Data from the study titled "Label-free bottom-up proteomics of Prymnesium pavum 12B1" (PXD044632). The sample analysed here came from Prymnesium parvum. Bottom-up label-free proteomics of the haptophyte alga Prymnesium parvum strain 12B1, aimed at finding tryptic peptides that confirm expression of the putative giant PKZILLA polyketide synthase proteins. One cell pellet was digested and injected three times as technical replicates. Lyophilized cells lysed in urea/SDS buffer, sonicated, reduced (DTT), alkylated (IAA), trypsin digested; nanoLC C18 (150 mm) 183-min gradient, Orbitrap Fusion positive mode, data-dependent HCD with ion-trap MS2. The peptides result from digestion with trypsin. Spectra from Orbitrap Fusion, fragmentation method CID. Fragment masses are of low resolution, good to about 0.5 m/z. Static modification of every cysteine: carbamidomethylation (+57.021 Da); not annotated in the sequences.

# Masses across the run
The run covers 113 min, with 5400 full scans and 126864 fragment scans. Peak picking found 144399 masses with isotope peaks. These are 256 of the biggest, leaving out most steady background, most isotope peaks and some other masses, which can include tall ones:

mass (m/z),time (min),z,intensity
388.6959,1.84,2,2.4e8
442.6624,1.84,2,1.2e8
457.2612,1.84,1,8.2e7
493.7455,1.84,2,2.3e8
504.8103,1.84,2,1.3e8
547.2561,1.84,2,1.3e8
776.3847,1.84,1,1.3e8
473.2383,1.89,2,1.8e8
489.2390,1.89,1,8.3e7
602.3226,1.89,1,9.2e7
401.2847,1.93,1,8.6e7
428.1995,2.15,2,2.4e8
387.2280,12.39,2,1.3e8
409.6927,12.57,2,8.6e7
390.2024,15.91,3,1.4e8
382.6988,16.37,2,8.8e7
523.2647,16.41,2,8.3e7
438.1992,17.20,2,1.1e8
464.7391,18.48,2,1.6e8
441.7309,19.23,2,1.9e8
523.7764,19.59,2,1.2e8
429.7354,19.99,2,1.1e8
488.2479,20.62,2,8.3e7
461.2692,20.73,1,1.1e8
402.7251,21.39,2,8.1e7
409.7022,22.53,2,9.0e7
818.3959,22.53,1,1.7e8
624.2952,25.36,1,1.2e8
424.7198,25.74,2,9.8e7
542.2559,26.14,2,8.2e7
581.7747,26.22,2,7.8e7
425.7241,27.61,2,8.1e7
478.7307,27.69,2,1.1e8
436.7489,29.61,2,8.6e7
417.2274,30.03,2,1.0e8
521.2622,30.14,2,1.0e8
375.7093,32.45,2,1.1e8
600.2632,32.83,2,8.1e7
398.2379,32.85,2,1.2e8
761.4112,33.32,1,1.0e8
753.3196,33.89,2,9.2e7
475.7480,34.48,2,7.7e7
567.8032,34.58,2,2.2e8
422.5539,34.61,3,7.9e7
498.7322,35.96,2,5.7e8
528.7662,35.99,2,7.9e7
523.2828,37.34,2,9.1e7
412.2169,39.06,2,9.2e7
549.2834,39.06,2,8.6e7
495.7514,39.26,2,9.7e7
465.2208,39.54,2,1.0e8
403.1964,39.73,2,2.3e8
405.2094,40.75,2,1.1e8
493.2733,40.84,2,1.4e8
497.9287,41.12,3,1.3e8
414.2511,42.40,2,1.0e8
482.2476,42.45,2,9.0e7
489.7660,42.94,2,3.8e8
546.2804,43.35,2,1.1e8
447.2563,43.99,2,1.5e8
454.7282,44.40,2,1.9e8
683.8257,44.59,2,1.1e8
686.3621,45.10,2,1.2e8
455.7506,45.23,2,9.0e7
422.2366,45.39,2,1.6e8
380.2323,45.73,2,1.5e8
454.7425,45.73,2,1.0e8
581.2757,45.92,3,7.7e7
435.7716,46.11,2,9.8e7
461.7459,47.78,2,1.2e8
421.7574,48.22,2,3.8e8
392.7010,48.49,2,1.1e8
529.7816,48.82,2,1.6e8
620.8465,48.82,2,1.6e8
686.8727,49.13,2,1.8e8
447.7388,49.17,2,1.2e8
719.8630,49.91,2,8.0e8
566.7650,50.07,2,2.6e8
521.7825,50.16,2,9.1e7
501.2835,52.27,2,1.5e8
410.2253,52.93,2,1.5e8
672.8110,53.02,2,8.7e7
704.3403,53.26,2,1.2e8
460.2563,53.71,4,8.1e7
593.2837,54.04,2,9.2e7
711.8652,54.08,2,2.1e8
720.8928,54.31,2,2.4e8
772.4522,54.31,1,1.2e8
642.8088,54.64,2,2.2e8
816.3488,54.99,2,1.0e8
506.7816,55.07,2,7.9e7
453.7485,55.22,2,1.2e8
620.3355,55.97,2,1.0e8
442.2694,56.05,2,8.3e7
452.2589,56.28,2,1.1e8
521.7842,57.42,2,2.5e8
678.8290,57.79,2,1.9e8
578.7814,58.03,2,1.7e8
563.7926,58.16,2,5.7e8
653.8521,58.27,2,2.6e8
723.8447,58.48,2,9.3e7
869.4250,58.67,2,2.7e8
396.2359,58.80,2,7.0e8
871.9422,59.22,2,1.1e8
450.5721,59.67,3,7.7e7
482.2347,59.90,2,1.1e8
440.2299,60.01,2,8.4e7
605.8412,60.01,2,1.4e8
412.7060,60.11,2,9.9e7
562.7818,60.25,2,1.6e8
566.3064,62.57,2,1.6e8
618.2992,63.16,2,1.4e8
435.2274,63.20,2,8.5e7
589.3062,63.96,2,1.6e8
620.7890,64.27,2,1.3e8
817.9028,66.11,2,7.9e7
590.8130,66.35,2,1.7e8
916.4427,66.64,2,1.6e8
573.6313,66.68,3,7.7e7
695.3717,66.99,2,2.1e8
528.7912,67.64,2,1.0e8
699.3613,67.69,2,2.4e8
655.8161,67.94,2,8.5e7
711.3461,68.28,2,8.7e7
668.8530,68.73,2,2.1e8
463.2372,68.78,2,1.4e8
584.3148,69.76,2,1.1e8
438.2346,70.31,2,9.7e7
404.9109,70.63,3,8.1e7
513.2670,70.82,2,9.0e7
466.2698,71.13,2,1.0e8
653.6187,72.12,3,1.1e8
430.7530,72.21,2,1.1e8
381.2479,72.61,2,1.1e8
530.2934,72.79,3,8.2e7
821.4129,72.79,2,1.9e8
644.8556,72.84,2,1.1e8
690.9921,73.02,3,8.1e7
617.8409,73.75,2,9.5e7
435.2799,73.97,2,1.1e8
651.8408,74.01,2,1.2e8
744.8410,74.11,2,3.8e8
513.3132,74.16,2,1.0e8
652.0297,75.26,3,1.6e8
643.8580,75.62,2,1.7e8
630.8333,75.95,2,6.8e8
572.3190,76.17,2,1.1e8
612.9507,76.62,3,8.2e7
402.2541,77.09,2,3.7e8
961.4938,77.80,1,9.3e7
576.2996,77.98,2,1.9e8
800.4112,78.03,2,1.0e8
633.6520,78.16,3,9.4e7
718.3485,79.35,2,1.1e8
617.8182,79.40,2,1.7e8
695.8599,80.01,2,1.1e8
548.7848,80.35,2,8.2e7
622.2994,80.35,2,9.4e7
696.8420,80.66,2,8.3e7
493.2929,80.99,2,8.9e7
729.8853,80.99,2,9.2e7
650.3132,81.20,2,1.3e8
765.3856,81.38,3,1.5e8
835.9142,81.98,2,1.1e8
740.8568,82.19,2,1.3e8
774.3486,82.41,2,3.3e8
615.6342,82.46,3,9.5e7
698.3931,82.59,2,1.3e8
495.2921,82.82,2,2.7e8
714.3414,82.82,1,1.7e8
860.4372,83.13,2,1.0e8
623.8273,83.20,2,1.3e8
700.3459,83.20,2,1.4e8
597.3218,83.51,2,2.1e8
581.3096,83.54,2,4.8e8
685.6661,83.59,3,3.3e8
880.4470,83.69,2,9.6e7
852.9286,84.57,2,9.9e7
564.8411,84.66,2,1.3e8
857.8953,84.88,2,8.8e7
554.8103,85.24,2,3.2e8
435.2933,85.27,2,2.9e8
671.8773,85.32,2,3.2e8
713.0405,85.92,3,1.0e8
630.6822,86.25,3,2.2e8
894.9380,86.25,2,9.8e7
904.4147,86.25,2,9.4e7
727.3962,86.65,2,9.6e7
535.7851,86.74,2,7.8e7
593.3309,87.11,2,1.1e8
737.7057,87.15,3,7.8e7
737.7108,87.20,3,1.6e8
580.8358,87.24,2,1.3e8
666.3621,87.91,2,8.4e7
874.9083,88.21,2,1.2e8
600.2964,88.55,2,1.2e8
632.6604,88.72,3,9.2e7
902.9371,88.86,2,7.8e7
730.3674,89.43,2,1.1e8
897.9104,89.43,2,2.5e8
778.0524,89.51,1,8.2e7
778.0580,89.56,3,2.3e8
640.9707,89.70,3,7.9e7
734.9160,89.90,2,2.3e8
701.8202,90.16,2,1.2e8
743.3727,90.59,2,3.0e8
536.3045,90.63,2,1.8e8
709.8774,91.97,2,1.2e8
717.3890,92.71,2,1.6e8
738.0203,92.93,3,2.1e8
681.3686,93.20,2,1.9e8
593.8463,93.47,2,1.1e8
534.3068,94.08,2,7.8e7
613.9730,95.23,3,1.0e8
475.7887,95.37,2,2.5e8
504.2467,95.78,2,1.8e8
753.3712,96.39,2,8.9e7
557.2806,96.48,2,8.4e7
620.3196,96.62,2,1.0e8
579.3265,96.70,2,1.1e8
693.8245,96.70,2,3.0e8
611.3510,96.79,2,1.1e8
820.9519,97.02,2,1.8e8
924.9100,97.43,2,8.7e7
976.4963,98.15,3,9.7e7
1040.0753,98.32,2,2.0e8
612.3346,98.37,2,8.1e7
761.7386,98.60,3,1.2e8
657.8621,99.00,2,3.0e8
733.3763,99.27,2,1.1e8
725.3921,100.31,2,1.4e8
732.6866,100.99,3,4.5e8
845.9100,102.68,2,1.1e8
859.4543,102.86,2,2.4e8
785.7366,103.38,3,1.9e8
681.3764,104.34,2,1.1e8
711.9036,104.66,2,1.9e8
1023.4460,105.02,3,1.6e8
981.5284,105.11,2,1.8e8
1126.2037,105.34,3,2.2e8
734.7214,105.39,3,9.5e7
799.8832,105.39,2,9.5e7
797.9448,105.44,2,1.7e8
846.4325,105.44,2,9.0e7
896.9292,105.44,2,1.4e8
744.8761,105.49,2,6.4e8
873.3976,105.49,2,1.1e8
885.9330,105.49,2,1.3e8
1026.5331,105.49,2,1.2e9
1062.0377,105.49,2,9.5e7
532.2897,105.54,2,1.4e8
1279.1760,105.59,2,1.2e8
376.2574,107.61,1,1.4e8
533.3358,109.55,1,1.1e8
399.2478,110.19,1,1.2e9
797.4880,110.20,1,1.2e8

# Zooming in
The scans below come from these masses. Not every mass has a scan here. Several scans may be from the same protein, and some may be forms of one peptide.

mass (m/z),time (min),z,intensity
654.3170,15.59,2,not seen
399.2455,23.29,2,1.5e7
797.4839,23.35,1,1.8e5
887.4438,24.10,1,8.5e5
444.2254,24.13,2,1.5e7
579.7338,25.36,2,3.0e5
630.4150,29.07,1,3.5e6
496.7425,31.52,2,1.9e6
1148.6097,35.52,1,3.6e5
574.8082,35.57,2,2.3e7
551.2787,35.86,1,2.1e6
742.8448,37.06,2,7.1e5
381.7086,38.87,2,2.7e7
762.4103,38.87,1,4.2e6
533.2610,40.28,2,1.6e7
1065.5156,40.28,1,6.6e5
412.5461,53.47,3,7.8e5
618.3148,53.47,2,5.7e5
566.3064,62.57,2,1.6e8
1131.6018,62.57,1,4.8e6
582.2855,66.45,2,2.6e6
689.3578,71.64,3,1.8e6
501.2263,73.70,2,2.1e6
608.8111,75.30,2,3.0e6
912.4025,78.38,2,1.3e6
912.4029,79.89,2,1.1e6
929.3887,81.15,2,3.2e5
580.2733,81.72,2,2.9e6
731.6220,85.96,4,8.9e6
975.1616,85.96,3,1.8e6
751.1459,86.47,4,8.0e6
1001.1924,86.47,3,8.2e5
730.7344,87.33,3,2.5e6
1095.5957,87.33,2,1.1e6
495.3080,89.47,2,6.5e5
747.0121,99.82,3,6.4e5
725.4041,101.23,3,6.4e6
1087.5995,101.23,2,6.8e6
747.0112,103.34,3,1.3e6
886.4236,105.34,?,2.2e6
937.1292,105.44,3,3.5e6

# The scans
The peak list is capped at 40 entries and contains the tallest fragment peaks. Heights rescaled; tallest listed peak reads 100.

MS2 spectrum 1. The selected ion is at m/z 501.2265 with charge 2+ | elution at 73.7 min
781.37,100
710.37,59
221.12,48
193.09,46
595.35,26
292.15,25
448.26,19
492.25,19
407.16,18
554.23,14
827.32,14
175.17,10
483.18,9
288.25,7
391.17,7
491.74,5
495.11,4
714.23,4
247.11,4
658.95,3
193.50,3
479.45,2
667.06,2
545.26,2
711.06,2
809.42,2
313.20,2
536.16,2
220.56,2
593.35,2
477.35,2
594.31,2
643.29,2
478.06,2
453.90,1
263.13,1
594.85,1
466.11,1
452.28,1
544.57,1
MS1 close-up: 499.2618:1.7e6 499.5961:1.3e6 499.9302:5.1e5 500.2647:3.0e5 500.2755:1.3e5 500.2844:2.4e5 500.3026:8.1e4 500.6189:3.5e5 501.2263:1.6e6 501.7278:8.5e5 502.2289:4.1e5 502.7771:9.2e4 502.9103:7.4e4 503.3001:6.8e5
First choice: GYADFCLR
Confidence: near certain, 99%
Annotation:
781.37: y6
710.37: y5
221.12: b2
193.09: a2
595.35: y4
292.15: b3
448.26: y3
492.25: precursor-H2O^2
407.16: b4
554.23: b5
827.32: b7
175.17: y1
288.25: y2
391.17: y6^2
714.23: b6
809.42: b7-H2O

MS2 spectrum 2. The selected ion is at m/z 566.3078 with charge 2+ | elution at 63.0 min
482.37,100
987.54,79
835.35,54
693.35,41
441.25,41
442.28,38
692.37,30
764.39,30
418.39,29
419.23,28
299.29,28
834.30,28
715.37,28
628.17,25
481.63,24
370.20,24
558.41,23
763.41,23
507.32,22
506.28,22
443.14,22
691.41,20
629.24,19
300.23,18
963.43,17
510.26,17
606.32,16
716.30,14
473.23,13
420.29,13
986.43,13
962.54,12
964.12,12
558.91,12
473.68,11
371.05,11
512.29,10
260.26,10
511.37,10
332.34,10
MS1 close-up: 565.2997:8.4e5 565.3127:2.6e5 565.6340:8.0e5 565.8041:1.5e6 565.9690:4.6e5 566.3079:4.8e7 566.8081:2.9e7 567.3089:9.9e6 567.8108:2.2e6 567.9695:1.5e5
First choice: AVQAAWSSAIK
Confidence: very likely, 90%
Annotation:
441.25: b5
418.39: y4
299.29: b3
370.20: b4
691.41: y6
260.26: y2

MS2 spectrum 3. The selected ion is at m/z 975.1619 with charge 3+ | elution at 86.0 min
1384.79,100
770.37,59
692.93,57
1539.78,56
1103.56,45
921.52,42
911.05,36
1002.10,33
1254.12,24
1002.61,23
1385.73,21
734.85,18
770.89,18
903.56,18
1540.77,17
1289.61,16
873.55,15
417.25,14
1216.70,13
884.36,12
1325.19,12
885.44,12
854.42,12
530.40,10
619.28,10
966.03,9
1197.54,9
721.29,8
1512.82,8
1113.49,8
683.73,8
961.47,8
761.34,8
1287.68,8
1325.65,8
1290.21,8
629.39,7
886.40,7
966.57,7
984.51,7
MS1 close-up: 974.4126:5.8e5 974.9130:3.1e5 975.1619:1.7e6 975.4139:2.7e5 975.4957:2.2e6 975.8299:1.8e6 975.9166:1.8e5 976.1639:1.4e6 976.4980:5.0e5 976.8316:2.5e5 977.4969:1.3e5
First choice: IFLHHSSVPYTEGAPALTEEDVLAAQK
Confidence: near certain, 99%
Annotation:
1384.79: y13
770.37: b14^2
692.93: y13^2
1539.78: b14
1103.56: y10
921.52: b8
911.05: b17^2
1002.10: y19^2
1254.12: b23^2
1002.61: y9
1385.73: y13 M+1
734.85: b13^2
903.56: b8-H2O
1540.77: b14 M+1
1289.61: b24^2
873.55: y8
417.25: y4
1216.70: y11
1325.19: b25^2
854.42: b16^2
530.40: y5
1197.54: b22^2
1512.82: y15
961.47: b18^2
761.34: b14-H2O^2
1287.68: y12
629.39: y6
984.51: y9-H2O

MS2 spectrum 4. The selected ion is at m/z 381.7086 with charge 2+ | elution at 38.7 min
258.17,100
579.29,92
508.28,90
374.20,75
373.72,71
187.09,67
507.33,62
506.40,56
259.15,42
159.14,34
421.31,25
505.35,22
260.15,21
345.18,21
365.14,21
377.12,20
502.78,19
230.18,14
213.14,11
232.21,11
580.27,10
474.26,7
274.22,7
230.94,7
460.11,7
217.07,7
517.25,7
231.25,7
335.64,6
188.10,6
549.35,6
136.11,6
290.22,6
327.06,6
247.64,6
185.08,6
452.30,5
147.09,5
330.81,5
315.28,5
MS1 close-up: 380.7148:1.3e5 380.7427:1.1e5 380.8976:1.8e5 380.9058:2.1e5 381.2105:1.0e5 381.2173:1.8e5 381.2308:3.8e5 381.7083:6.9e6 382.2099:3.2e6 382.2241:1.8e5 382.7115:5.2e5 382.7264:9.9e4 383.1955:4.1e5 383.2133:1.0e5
First choice: AWSSAIK
Confidence: very likely, 95%
Annotation:
258.17: b2
159.14: Imm-W
505.35: y5
345.18: b3
230.18: a2
147.09: y1

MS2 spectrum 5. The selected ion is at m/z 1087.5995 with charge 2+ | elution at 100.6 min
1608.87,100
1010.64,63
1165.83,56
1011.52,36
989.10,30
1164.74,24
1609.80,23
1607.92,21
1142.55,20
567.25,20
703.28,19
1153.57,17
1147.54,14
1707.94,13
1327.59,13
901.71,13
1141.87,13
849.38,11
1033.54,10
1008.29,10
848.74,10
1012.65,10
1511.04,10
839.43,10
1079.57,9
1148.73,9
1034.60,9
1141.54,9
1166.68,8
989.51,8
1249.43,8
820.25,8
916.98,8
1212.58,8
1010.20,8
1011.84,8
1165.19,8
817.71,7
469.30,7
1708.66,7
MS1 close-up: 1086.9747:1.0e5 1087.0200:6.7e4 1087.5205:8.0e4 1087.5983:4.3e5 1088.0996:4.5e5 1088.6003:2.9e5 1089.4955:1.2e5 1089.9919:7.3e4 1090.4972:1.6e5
First choice: VVPTAVPLANAMPPITQAEVR
Confidence: very likely, 90%
Annotation:
1010.64: y9
1011.52: y9 M+1
1164.74: b12
1607.92: y15
567.25: b6
703.28: y6
1147.54: b12-NH3
1141.87: y10
1033.54: b11
848.74: b9
1511.04: y14
1148.73: b12-NH3 M+1
1212.58: y11

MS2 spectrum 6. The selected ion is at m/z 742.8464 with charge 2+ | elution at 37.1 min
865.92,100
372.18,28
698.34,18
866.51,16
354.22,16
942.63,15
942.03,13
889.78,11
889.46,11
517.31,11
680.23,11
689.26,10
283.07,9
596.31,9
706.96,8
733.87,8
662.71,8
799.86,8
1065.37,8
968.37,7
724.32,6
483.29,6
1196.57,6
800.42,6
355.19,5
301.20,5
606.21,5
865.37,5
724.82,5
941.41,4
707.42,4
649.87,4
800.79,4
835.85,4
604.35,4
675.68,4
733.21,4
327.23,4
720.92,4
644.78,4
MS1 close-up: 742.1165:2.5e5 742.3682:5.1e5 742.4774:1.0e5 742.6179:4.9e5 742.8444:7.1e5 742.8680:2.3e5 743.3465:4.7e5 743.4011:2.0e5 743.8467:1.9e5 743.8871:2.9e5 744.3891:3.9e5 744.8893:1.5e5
First choice: KSSTISSSSAEMQAA
Confidence: near certain, 99%
Annotation:
698.34: b14^2
517.31: b5
689.26: y7-H2O
733.87: precursor-H2O^2
1065.37: b11
968.37: y10
1196.57: b12
865.37: b9
707.42: y7
604.35: b6

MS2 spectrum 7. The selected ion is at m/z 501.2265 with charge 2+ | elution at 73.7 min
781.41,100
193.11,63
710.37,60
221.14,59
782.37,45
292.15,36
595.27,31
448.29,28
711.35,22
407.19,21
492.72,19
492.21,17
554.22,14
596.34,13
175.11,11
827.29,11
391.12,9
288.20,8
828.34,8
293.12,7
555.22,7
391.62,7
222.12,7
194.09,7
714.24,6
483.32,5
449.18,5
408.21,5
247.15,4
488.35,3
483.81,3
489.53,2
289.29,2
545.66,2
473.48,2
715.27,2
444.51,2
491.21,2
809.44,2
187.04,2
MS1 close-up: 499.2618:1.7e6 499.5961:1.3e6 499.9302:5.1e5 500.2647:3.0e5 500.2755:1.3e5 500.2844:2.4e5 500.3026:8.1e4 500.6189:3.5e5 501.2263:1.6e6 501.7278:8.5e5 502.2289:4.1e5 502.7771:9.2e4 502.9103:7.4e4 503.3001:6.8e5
The same precursor as scan 1 and at about the same time. The peaks in common include scan 1's b7, y1, y2, y3, y4, y5, y6 and y6^2.
First choice: GYADFCLR
Confidence: near certain, 99%
Annotation:
781.41: y6
193.11: a2
710.37: y5
221.14: b2
782.37: y6 M+1
292.15: b3
595.27: y4
448.29: y3
711.35: y5 M+1
407.19: b4
492.21: precursor-H2O^2
554.22: b5
596.34: y4 M+1
175.11: y1
827.29: b7
391.12: y6^2
288.20: y2
714.24: b6
449.18: y3 M+1
408.21: b4 M+1
715.27: b6 M+1
809.44: b7-H2O

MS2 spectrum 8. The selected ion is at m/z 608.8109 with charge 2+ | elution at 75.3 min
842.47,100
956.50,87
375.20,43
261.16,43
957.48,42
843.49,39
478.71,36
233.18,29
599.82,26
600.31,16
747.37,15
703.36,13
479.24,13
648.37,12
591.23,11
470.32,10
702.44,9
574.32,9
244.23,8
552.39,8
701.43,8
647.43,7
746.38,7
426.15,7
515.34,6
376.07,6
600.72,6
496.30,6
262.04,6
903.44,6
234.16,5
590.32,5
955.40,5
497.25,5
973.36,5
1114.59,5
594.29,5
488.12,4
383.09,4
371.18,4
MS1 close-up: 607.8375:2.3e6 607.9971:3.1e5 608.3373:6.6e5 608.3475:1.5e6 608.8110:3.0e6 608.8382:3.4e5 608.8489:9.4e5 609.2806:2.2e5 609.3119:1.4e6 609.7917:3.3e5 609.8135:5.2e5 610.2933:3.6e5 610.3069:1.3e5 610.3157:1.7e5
First choice: LFNPDDLGTPK
Confidence: near certain, 99%
Annotation:
842.47: y8
956.50: y9
375.20: b3
261.16: b2
957.48: y9 M+1
843.49: y8 M+1
478.71: y9^2
233.18: a2
599.82: precursor-H2O^2
702.44: b6
244.23: y2
552.39: y10^2
515.34: y5
376.07: b3 M+1
955.40: b9-H2O
973.36: b9

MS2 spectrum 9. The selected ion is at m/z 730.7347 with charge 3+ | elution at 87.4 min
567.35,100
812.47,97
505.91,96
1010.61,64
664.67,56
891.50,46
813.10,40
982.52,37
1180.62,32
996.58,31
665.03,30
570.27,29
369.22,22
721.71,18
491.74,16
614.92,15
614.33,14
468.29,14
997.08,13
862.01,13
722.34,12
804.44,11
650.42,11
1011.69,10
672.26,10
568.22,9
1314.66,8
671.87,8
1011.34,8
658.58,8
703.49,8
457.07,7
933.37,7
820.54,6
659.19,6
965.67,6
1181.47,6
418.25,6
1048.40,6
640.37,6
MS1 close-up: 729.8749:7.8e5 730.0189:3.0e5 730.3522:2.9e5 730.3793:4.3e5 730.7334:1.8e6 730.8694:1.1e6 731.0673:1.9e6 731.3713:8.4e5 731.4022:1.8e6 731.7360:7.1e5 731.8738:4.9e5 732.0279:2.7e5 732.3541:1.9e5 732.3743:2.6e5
Compared with scan 5, this peptide measures about 16.00 Da heavier. Recurring here: scan 5's b6, y6 and y9. Shifted by that mass: that scan's b12 to 1180.62.
First choice: VVPTAVPLANAM(ox)PPITQAEVR
Confidence: very likely, 90%
Annotation:
567.35: b6
812.47: y15^2
505.91: y9^2
1010.61: y9
1180.62: b12
996.58: y19^2
570.27: y10-H2O^2
369.22: a4
614.92: y11^2
468.29: b5
862.01: y16^2
672.26: y12^2
568.22: b6 M+1
703.49: y6
820.54: a9
1181.47: b12 M+1

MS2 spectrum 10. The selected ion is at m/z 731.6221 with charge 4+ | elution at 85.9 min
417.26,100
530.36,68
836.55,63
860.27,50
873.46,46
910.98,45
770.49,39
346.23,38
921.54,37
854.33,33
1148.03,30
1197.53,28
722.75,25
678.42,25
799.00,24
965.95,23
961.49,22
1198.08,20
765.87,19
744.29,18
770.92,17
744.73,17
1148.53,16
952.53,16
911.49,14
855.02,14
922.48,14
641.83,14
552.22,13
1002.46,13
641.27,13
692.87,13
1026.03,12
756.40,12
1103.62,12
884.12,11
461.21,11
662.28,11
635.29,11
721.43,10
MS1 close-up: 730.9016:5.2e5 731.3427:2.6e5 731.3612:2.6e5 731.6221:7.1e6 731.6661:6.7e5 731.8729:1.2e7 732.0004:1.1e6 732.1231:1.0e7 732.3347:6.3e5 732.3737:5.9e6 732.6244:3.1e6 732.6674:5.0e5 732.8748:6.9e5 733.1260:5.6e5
The same neutral mass as scan 3, at another charge and at about the same time. Shared peaks include that scan's b18^2, b22^2, y4, y5, y8, y9, y10 and y13^2.
First choice: IFLHHSSVPYTEGAPALTEEDVLAAQK
Confidence: near certain, 99%
Annotation:
417.26: y4
530.36: y5
836.55: b23^3
860.27: b24^3
873.46: y8
910.98: b17^2
770.49: b14^2
346.23: y3
921.54: b8
854.33: b16^2
1148.03: b21^2
1197.53: b22^2
961.49: b18^2
765.87: b21^3
952.53: b18-H2O^2
922.48: b8 M+1
641.83: b11^2
552.22: y10^2
1002.46: y9
692.87: y13^2
1026.03: b19^2
1103.62: y10
884.12: b25^3
461.21: b8^2

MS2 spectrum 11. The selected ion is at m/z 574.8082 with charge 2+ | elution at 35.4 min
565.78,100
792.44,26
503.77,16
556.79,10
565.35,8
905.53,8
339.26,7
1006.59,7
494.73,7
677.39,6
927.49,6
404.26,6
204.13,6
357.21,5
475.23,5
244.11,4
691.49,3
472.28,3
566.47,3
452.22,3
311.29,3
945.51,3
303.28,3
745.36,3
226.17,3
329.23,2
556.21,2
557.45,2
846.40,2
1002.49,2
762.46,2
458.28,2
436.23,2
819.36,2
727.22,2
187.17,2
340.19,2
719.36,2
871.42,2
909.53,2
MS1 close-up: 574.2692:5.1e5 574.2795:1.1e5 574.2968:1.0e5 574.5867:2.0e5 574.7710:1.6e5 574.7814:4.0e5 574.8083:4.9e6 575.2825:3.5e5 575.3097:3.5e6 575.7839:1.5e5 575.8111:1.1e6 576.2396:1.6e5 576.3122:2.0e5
First choice: AATIDTTATVGK
Confidence: near certain, 99%
Annotation:
565.78: precursor-H2O^2
792.44: y8
503.77: y10^2
905.53: y9
1006.59: y10
494.73: y10-H2O^2
677.39: y7
927.49: b10-H2O
404.26: y4
204.13: y2
357.21: b4
475.23: y5
244.11: b3
472.28: b5
945.51: b10
303.28: y3
745.36: b8
226.17: b3-H2O
329.23: a4
846.40: b9
1002.49: b11

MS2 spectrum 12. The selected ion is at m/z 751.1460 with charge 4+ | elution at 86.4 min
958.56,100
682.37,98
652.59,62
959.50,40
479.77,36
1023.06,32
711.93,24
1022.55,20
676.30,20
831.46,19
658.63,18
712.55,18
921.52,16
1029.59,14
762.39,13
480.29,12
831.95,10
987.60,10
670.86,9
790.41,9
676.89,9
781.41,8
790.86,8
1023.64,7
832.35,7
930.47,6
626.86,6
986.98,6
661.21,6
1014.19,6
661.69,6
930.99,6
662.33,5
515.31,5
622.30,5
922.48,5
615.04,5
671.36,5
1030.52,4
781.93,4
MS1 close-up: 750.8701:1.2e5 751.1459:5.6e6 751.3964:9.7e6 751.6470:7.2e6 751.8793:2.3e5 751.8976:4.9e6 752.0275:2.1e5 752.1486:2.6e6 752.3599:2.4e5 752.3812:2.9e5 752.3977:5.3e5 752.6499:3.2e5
First choice: IFLHHSSVPYAVAPAAPTLAPVTEEEVR
Confidence: very likely, 90%
Annotation:
958.56: y8
682.37: b20^3
959.50: y8 M+1
479.77: y8^2
711.93: b13^2
1022.55: b20^2
676.30: b12^2 or b20-H2O^3
831.46: b16^2 or y24^3
658.63: b19^3
921.52: b8
1029.59: y9
762.39: y6
670.86: y12^2
790.41: y15^2
930.47: b18^2
626.86: b11^2
986.98: b19^2
661.21: y5
922.48: b8 M+1
1030.52: y9 M+1

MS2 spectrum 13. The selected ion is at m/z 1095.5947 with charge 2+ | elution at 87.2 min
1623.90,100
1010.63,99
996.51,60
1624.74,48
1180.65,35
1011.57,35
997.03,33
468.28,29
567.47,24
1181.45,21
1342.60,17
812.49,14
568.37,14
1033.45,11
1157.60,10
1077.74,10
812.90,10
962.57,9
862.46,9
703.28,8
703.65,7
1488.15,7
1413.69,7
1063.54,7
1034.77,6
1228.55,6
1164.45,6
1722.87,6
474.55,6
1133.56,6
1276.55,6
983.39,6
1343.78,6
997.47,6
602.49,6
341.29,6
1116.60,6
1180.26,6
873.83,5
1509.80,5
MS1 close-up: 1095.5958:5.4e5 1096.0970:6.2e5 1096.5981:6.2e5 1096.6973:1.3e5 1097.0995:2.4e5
Same neutral mass as scan 9, at another charge and at about the same time. Recurring here: that scan's b5, b6, b12, y6, y9, y15^2, y16^2 and y19^2.
First choice: VVPTAVPLANAM(ox)PPITQAEVR
Confidence: near certain, 99%
Annotation:
1623.90: y15
1010.63: y9
996.51: y19^2
1624.74: y15 M+1
1180.65: b12
1011.57: y9 M+1
468.28: b5
567.47: b6
1181.45: b12 M+1
1342.60: y12
812.49: y15^2
1033.45: b11
1157.60: y10
962.57: b10
862.46: y16^2
703.28: y6
1413.69: y13
1228.55: y11
1722.87: y16
1343.78: y12 M+1
602.49: y5
1509.80: y14-NH3

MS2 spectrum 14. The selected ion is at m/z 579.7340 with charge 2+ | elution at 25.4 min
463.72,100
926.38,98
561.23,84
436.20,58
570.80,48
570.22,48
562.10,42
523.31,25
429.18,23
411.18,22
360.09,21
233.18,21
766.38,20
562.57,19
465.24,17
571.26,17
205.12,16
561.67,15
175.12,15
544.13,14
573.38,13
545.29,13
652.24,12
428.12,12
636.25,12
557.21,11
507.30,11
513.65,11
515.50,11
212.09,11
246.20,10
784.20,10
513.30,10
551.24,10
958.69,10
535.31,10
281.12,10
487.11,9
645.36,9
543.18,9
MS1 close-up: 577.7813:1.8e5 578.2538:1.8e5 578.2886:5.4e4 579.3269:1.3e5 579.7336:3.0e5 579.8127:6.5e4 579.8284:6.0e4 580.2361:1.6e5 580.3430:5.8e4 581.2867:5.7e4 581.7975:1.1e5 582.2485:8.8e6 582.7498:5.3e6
First choice: TMCNEYNAR
Confidence: near certain, 99%
Annotation:
463.72: y7^2
926.38: y7
570.80: precursor-H2O^2
523.31: y4
360.09: y3
233.18: b2
766.38: y6
205.12: a2
175.12: y1
652.24: y5
636.25: b5
507.30: b4
246.20: y2

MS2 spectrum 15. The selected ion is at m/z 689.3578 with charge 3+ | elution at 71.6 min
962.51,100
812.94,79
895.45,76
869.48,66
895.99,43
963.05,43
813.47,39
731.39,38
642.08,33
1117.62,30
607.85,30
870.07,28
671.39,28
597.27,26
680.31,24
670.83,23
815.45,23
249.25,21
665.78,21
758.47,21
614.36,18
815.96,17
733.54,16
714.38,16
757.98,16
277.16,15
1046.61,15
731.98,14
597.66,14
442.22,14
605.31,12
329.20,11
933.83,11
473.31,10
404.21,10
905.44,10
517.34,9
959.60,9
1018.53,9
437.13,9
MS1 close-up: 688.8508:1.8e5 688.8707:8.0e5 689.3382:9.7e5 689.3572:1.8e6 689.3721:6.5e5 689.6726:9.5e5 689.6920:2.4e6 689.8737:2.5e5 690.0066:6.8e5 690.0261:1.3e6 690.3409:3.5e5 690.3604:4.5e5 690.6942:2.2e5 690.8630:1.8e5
First choice: AAGELYAYGHSNVLFKPTK
Confidence: near certain, 99%
Annotation:
962.51: y17^2
812.94: y14^2
869.48: y15^2
731.39: y13^2
642.08: y17^3
815.45: y7-NH3
665.78: y18^3
614.36: y11^2
733.54: y6
442.22: b5
605.31: b6
329.20: b4
933.83: y16^2
473.31: y4
517.34: y9^2 or b10^2

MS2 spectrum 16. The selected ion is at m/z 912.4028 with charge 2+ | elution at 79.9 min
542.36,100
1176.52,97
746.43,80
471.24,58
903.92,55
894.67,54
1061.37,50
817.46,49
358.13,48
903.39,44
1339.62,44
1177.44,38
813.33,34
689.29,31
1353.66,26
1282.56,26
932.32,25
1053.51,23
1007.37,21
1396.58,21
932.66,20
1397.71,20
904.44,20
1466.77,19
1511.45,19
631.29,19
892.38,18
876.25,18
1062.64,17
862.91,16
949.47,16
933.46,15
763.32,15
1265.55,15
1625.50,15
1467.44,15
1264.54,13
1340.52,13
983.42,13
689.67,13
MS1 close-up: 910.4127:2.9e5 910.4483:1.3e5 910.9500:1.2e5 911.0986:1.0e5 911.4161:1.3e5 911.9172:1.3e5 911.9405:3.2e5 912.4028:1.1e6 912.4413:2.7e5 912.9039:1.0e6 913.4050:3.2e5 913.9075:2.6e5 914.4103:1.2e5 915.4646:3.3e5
First choice: VVDNGYDEDAGFAIN(-nh3)GGK
Confidence: likely, 70%
Other contenders: other - long shot, 30%
Annotation:
542.36: y6
1176.52: y12
746.43: y8
471.24: y5
1061.37: y11
817.46: y9
358.13: y4
903.39: precursor-H2O^2
1339.62: y13
1177.44: y12 M+1
813.33: y16^2
689.29: y7
1353.66: b13
1282.56: b12
932.32: y10
1007.37: b9
1396.58: y14
1397.71: y14 M+1
1466.77: b14
631.29: b6-NH3
892.38: b8
862.91: y17^2
763.32: b7
1265.55: b12-NH3
1264.54: b12-H2O
1340.52: y13 M+1

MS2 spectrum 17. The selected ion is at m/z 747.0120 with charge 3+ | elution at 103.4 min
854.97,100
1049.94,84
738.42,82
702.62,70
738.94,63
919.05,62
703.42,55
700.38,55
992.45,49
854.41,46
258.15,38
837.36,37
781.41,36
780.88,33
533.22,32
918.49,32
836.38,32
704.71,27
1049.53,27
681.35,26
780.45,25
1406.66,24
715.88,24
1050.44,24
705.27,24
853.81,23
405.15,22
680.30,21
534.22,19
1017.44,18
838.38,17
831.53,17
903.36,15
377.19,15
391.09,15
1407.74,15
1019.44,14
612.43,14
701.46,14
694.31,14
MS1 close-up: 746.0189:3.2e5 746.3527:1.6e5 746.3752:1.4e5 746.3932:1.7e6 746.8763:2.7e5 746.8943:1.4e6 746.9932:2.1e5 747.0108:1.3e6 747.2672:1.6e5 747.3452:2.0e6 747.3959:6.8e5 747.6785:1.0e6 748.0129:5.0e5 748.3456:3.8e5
First choice: AADFQFRPM(ox)AADAMSYFVGK
Confidence: very likely, 85%
Other contenders: other - long shot, 15%
Annotation:
702.62: y13^2
700.38: y6
854.41: y15^2
258.15: b3
533.22: b5
836.38: b7
704.71: b13^2
780.45: y14^2
405.15: b4
680.30: b6
1017.44: y9
831.53: y7
377.19: a4
701.46: y6 M+1

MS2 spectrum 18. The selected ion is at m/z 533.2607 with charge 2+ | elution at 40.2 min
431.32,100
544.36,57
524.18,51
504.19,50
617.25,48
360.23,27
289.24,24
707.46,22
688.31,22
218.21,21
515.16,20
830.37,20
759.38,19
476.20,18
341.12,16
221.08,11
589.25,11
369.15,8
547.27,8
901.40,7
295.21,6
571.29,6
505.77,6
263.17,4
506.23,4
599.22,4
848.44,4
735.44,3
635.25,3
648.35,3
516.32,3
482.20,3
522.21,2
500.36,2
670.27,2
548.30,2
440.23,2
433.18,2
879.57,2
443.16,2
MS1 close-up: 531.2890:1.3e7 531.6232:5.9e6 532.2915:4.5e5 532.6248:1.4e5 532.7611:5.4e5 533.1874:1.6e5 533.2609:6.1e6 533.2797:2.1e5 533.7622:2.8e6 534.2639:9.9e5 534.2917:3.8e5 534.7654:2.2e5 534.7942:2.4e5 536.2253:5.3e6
First choice: EGGDYIAAAAK
Confidence: near certain, 99%
Annotation:
431.32: y5
544.36: y6
524.18: precursor-H2O^2
504.19: b5-H2O
617.25: b6-H2O
360.23: y4
289.24: y3
707.46: y7
688.31: b7-H2O
218.21: y2
830.37: b9-H2O
759.38: b8-H2O
341.12: b4-H2O
901.40: b10-H2O
848.44: b9
635.25: b6
522.21: b5
440.23: y9^2
879.57: y9

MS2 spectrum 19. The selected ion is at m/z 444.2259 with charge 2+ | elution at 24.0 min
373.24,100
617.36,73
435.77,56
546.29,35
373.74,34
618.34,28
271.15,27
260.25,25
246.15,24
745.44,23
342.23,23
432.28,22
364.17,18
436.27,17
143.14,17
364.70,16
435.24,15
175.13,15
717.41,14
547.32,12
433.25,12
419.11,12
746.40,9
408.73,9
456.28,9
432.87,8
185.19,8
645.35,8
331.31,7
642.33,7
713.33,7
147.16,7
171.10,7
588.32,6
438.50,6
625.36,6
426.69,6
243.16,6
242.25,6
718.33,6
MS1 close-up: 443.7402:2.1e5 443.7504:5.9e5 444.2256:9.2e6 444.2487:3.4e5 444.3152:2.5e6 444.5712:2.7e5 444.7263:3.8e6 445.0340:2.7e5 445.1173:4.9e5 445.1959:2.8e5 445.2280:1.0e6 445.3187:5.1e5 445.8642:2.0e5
First choice: AAQANWAR
Confidence: near certain, 99%
Annotation:
373.24: y6^2
617.36: y5
546.29: y4
618.34: y5 M+1
271.15: b3
246.15: y2
745.44: y6
342.23: b4
432.28: y3
143.14: b2
435.24: precursor-H2O^2
175.13: y1
547.32: y4 M+1
746.40: y6 M+1
408.73: y7^2
456.28: b5
642.33: b6
713.33: b7
625.36: b6-NH3
243.16: a3

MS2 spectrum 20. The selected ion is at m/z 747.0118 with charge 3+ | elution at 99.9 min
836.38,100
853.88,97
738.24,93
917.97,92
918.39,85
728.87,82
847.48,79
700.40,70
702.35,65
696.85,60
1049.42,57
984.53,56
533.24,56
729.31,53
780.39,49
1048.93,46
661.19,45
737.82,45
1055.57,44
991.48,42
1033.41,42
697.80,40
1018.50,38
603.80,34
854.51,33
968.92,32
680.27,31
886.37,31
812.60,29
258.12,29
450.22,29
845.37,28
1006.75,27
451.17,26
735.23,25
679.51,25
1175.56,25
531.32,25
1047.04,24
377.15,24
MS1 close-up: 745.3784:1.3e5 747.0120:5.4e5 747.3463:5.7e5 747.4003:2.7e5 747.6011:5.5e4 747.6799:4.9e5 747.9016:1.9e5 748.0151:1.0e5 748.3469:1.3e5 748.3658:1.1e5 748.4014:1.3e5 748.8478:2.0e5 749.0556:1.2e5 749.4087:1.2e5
Same precursor as scan 17, but 3 min earlier. A modification may sit on another residue here, which would move the fragments between the two sites. Shared peaks include scan 17's b3, b5, b6, b7, y6, y13^2 and y14^2.
First choice: AADFQFRPMAADAM(ox)SYFVGK
Confidence: near certain, 99%
Annotation:
836.38: b7
853.88: y15^2
917.97: y16^2
918.39: y8
847.48: y7
700.40: y6
702.35: y13^2
696.85: b13^2
1049.42: y18^2
533.24: b5
780.39: y14^2
661.19: b12^2
991.48: y17^2
1033.41: y9
1018.50: b18^2
603.80: b11^2
968.92: b17^2
680.27: b6
258.12: b3
450.22: y4
845.37: y15-NH3^2 or y15-H2O^2
1175.56: y11
1047.04: b19^2
377.15: a4

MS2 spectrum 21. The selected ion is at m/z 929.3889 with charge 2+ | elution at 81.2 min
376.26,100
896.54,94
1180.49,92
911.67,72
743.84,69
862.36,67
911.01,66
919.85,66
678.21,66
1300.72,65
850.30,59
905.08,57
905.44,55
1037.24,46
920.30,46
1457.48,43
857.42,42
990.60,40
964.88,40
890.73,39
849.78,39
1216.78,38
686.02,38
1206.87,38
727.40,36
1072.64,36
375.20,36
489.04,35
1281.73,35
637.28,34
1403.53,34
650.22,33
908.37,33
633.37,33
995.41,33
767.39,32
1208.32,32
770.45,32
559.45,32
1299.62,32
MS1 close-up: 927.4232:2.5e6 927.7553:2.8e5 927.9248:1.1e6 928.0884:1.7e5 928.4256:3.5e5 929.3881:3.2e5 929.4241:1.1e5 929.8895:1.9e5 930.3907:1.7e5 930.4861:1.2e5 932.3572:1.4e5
First choice: unidentified

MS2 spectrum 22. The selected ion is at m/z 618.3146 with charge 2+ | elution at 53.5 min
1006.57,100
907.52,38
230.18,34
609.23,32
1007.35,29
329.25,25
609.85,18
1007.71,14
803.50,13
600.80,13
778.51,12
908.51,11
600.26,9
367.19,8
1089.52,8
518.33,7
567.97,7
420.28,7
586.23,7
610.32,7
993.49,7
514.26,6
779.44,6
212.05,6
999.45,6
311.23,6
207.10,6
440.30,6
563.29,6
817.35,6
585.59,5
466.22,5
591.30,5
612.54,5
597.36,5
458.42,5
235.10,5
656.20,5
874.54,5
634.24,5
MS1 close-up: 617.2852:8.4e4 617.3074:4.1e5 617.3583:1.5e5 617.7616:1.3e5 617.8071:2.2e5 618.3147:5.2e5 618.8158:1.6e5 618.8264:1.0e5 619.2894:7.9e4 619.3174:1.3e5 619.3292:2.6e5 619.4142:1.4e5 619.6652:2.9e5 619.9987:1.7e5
First choice: TKVEYTFGYK
Confidence: near certain, 99%
Annotation:
1006.57: y8
907.52: y7
230.18: b2
609.23: precursor-H2O^2
329.25: b3
778.51: y6
367.19: y3
1089.52: b9
567.97: y9^2
514.26: y4
779.44: y6 M+1
212.05: b2-H2O
311.23: b3-H2O
440.30: b4-H2O
597.36: y5-H2O
458.42: b4

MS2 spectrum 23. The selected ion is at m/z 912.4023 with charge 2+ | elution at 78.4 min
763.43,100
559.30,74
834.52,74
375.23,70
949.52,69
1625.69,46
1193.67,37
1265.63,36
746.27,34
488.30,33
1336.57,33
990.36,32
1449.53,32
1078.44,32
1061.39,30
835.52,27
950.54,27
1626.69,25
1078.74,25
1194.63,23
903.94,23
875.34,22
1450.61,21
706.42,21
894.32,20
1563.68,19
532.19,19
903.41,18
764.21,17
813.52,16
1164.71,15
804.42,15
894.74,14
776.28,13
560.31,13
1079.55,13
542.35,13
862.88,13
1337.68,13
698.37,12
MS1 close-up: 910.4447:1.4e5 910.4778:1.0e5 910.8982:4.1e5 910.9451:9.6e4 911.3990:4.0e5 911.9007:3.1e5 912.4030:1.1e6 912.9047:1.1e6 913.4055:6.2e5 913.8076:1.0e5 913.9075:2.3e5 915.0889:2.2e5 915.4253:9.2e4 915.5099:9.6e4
First choice: VVDN(-nh3)GYDEDAGFAINGGK
Confidence: likely, 65%
Other contenders: other - long shot, 35%
Annotation:
763.43: y8
559.30: y6
834.52: y9
375.23: y4
949.52: y10
1625.69: y16
1193.67: y12
1265.63: b12
746.27: b7
488.30: y5
1336.57: b13
990.36: b9
1449.53: b14
1078.44: y11
1061.39: b10
835.52: y9 M+1
950.54: y10 M+1
1626.69: y16 M+1
1194.63: y12 M+1
875.34: b8
1450.61: b14 M+1
706.42: y7
1563.68: b15
903.41: precursor-H2O^2
813.52: y16^2
804.42: y16-H2O^2
560.31: y6 M+1
542.35: y6-NH3
862.88: y17^2
1337.68: b13 M+1
698.37: y14-H2O^2

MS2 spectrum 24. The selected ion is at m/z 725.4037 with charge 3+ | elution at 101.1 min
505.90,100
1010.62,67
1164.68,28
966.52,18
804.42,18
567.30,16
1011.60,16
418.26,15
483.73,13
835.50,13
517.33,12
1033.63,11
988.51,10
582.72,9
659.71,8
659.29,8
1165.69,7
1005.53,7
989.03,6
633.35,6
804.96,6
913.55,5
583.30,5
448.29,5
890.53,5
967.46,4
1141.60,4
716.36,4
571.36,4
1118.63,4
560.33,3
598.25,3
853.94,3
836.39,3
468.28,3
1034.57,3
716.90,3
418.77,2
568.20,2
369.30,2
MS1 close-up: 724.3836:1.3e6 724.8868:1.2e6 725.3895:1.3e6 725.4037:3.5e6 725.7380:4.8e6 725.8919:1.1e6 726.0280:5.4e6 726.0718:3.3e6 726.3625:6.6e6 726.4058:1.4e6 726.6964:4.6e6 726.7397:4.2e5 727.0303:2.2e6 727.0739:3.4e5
Same neutral mass as scan 5, in a different charge state. Shared peaks include scan 5's b6, b11, b12, y9 and y10.
First choice: VVPTAVPLANAMPPITQAEVR
Confidence: very likely, 90%
Annotation:
505.90: y9^2
1010.62: y9
1164.68: b12
804.42: y15^2
567.30: b6
1011.60: y9 M+1
517.33: b11^2
1033.63: b11
988.51: y19^2
582.72: b12^2
1165.69: b12 M+1
913.55: y8
1141.60: y10
571.36: y10^2
853.94: y16^2
468.28: b5
1034.57: b11 M+1
568.20: b6 M+1
369.30: a4

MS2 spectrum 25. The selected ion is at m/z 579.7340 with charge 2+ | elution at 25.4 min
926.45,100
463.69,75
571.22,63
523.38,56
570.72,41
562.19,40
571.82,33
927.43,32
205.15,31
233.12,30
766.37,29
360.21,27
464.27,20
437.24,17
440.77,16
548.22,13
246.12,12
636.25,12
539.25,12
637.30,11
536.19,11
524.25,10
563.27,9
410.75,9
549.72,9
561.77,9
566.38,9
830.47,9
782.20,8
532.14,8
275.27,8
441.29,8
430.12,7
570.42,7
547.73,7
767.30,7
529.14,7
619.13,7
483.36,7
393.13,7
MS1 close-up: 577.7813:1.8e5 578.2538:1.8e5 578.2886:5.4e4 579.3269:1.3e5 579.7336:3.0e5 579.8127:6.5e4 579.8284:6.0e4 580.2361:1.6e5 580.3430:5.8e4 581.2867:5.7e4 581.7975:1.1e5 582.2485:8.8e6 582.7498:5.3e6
Same precursor as scan 14 and at about the same time. Shared peaks include scan 14's b2, b5, y2, y3, y4, y6, y7 and y7^2.
First choice: TMCNEYNAR
Confidence: near certain, 99%
Annotation:
926.45: y7
463.69: y7^2
571.22: precursor-H2O^2
523.38: y4
927.43: y7 M+1
205.15: a2
233.12: b2
766.37: y6
360.21: y3
246.12: y2
636.25: b5
524.25: y4 M+1
782.20: b6-NH3
767.30: y6 M+1
529.14: y8^2
619.13: b5-NH3
393.13: b3

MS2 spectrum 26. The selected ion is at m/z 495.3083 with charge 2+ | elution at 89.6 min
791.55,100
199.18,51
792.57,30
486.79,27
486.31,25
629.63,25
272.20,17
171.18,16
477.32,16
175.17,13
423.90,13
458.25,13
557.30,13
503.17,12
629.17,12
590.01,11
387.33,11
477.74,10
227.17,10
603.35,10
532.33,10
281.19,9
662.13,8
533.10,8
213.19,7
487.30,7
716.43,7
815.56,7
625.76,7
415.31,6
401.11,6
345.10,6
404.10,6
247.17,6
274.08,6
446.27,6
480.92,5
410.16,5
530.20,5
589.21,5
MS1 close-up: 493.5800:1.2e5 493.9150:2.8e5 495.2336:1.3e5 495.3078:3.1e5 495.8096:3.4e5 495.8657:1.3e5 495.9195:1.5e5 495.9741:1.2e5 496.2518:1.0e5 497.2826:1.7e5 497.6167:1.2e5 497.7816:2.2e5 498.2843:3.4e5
First choice: VVSFVALVR
Confidence: near certain, 99%
Annotation:
791.55: y7
199.18: b2
792.57: y7 M+1
486.31: precursor-H2O^2
171.18: a2
175.17: y1
458.25: y4
557.30: y5
387.33: y3
603.35: b6
532.33: b5
716.43: b7
815.56: b8
415.31: b4-H2O
274.08: y2

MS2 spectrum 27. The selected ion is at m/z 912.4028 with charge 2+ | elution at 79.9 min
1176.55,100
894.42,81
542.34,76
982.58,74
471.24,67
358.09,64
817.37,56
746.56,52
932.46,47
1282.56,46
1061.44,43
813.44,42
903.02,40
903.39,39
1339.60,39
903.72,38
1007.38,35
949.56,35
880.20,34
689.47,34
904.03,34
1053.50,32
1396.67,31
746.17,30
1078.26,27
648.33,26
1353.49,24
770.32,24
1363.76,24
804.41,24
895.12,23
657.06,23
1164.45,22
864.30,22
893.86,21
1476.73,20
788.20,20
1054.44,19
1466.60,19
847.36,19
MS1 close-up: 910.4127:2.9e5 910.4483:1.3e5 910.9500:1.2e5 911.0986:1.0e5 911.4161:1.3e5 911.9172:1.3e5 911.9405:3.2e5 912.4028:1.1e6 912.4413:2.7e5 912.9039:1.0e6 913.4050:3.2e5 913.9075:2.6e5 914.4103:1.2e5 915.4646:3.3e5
First choice: VVDNGYDEDAGFAIN(-nh3)GGK
Confidence: likely, 70%
Other contenders: other - long shot, 30%
Annotation:
1176.55: y12
542.34: y6
471.24: y5
358.09: y4
817.37: y9
746.56: y8
932.46: y10
1282.56: b12
1061.44: y11
813.44: y16^2
903.02: precursor-H2O^2
1339.60: y13
1007.38: b9
689.47: y7
1396.67: y14
1078.26: b10
648.33: b6
1353.49: b13
804.41: y16-H2O^2
864.30: a8
1466.60: b14

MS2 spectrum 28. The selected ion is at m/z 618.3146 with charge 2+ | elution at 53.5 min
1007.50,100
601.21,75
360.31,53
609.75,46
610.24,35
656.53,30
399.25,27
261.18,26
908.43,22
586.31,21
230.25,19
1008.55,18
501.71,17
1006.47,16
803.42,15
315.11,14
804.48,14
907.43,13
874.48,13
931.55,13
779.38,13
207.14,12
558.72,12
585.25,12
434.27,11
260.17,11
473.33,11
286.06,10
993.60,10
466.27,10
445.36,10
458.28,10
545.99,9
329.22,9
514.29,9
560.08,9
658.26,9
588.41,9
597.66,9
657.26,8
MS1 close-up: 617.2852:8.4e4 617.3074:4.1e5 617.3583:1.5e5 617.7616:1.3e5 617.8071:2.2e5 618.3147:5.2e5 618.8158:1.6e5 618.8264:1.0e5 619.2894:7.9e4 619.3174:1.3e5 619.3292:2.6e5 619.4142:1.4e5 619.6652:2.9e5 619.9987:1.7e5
Same precursor as scan 22 and at about the same time. Recurring here: that scan's b2, b3, b4, y4, y7 and y8.
First choice: TKVEYTFGYK
Confidence: very likely, 90%
Annotation:
609.75: precursor-H2O^2
610.24: precursor-NH3^2
908.43: b8-H2O
230.25: b2
1006.47: y8
907.43: y7
458.28: b4
329.22: b3
514.29: y4

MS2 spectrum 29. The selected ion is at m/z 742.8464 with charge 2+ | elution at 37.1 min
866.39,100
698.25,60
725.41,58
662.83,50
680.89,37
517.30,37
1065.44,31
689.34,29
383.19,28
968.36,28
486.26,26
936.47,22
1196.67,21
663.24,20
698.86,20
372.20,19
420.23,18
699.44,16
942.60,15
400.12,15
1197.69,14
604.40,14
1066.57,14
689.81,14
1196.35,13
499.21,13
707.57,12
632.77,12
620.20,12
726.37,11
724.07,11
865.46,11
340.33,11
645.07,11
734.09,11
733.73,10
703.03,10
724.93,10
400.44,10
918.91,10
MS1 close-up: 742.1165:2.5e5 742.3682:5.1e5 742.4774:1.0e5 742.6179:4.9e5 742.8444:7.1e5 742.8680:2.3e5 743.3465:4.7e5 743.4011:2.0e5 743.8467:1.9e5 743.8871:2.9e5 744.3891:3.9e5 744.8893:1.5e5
Same precursor as scan 6 and at about the same time. Recurring here: scan 6's b5, b6, b9, b11, b12, b14^2 and y10.
First choice: KSSTISSSSAEMQAA
Confidence: near certain, 99%
Annotation:
698.25: b14^2
662.83: b13^2
517.30: b5
1065.44: b11
689.34: y7-H2O or b14-H2O^2
968.36: y10
936.47: b10
1196.67: b12
420.23: y4
1197.69: b12 M+1
604.40: b6
1066.57: b11 M+1
499.21: b5-H2O
620.20: y6
865.46: b9
734.09: precursor-H2O^2

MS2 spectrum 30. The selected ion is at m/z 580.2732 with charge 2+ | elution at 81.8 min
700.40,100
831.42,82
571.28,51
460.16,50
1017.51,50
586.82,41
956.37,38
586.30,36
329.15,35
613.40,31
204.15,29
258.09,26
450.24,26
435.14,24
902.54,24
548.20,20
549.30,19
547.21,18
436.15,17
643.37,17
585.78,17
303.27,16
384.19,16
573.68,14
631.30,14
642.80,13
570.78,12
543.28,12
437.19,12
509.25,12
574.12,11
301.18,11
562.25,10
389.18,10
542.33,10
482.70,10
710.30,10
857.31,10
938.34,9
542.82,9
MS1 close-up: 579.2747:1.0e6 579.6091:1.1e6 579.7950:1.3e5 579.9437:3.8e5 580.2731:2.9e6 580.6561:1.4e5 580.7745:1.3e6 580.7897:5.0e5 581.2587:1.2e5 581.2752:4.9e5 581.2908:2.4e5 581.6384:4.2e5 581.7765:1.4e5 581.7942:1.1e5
Relative to scan 20, the neutral mass is about 1079.48 Da lighter. Shared peaks include that scan's b3, y4 and y6. Shifted by that mass, divided by the ion's charge: that scan's y18^2 to 509.25 (y9^2 here).
First choice: AADAMSYFVGK
Confidence: near certain, 99%
Annotation:
700.40: y6
831.42: y7
571.28: precursor-H2O^2
460.16: b5
1017.51: y9
956.37: b9
329.15: b4
613.40: y5
204.15: y2
258.09: b3
450.24: y4
902.54: y8
547.21: b6
303.27: y3
509.25: y9^2
301.18: a4
710.30: b7
857.31: b8
938.34: b9-H2O

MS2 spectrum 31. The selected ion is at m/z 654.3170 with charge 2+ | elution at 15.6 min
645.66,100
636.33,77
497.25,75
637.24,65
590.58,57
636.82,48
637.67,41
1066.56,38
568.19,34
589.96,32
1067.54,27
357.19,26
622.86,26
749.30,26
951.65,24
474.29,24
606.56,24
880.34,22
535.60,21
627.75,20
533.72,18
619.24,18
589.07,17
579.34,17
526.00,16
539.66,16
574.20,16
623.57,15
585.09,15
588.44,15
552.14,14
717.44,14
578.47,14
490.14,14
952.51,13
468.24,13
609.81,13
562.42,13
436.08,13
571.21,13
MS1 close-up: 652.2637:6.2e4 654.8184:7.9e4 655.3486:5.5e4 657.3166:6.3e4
First choice: LQDAYNEGNRK
Confidence: near certain, 99%
Annotation:
645.66: precursor-H2O^2
1066.56: y9
1067.54: y9 M+1
357.19: b3
951.65: y8
474.29: y4
880.34: y7
533.72: y9^2
574.20: b5-NH3
717.44: y6
952.51: y8 M+1

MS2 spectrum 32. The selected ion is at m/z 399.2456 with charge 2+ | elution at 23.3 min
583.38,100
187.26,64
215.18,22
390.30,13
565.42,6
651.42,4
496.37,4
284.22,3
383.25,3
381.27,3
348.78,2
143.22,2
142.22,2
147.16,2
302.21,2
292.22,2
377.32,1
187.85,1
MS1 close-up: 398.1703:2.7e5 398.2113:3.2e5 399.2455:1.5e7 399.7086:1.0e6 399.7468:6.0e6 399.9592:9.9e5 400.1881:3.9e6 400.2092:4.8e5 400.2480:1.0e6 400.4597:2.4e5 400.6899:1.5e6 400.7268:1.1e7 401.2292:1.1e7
First choice: TISLVHK
Confidence: near certain, 99%
Annotation:
583.38: y5
187.26: a2
215.18: b2
390.30: precursor-H2O^2
565.42: y5-H2O
651.42: b6
383.25: y3
348.78: y6^2
147.16: y1
302.21: b3

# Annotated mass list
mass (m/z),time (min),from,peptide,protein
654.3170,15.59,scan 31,LQDAYNEGNRK,SSD domain-containing protein (A0AB34JIC5)
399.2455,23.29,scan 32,TISLVHK,Uncharacterized protein (A0AB34IJH0)
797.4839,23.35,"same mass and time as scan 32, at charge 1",TISLVHK,Uncharacterized protein (A0AB34IJH0)
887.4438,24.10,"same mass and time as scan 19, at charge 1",AAQANWAR,Uncharacterized protein (A0AB34IJH0)
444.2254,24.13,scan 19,AAQANWAR,Uncharacterized protein (A0AB34IJH0)
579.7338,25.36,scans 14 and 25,TMCNEYNAR,Phospholipid/glycerol acyltransferase domain-containing protein (A0AB34IWI8)
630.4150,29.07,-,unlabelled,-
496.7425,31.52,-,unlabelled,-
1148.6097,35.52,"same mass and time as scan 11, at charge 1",AATIDTTATVGK,Uncharacterized protein (A0AB34IJH0)
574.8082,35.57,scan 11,AATIDTTATVGK,Uncharacterized protein (A0AB34IJH0)
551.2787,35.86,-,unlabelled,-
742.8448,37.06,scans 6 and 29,KSSTISSSSAEMQAA,SSD domain-containing protein (A0AB34JIC5)
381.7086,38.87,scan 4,AWSSAIK,Uncharacterized protein (A0AB34IJH0)
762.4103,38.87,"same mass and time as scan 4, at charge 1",AWSSAIK,Uncharacterized protein (A0AB34IJH0)
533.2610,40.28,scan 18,EGGDYIAAAAK,Uncharacterized protein (A0AB34IJH0)
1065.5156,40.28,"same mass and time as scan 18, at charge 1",EGGDYIAAAAK,Uncharacterized protein (A0AB34IJH0)
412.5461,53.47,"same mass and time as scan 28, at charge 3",TKVEYTFGYK,Uncharacterized protein (A0AB34IJH0)
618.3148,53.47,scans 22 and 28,TKVEYTFGYK,Uncharacterized protein (A0AB34IJH0)
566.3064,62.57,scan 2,AVQAAWSSAIK,Uncharacterized protein (A0AB34IJH0)
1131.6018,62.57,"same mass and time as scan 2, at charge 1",AVQAAWSSAIK,Uncharacterized protein (A0AB34IJH0)
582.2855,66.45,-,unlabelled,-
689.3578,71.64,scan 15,AAGELYAYGHSNVLFKPTK,Uncharacterized protein (A0AB34IJH0)
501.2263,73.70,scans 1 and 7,GYADFCLR,SSD domain-containing protein (A0AB34JIC5)
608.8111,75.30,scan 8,LFNPDDLGTPK,SSD domain-containing protein (A0AB34JIC5)
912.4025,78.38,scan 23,VVDN(-nh3)GYDEDAGFAINGGK (uncertain),"Uncharacterized protein (A0AB34IJH0), if the peptide is right"
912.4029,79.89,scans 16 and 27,VVDNGYDEDAGFAIN(-nh3)GGK (uncertain),"Uncharacterized protein (A0AB34IJH0), if the peptide is right"
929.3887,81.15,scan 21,unlabelled,-
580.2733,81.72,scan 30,AADAMSYFVGK,Uncharacterized protein (A0AB34IJH0)
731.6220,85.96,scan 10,IFLHHSSVPYTEGAPALTEEDVLAAQK,Uncharacterized protein (A0AB34IJH0)
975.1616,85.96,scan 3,IFLHHSSVPYTEGAPALTEEDVLAAQK,Uncharacterized protein (A0AB34IJH0)
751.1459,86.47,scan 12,IFLHHSSVPYAVAPAAPTLAPVTEEEVR,Uncharacterized protein (A0AB34IJH0)
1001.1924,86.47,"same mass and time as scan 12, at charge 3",IFLHHSSVPYAVAPAAPTLAPVTEEEVR,Uncharacterized protein (A0AB34IJH0)
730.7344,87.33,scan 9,VVPTAVPLANAM(ox)PPITQAEVR,Uncharacterized protein (A0AB34IJH0)
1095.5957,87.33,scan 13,VVPTAVPLANAM(ox)PPITQAEVR,Uncharacterized protein (A0AB34IJH0)
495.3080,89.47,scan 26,VVSFVALVR,SSD domain-containing protein (A0AB34JIC5)
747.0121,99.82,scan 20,AADFQFRPMAADAM(ox)SYFVGK,Uncharacterized protein (A0AB34IJH0)
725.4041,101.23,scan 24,VVPTAVPLANAMPPITQAEVR,Uncharacterized protein (A0AB34IJH0)
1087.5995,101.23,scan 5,VVPTAVPLANAMPPITQAEVR,Uncharacterized protein (A0AB34IJH0)
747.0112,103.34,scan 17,AADFQFRPM(ox)AADAMSYFVGK,Uncharacterized protein (A0AB34IJH0)
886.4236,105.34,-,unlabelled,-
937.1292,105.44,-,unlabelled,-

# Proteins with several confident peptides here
- Scans 1, 6, 7, 8, 26, 29 and 31: 5 peptides of SSD domain-containing protein (AB1Y20_022003, A0AB34JIC5). These scans cover residues 213-220, 325-333, 403-413, 762-772 and 1128-1142 of its 1142 residues.
- Scans 2, 3, 4, 5, 9, 10, 11, 12, 13, 15, 17, 18, 19, 20, 22, 24, 28, 30 and 32: 13 peptides of Uncharacterized protein (AB1Y20_011558, A0AB34IJH0). These scans cover residues 39-79, 120-139, 194-203, 212-252, 375-413 and 421-450 of its 720 residues. Scans 16, 23 and 27 may belong here too.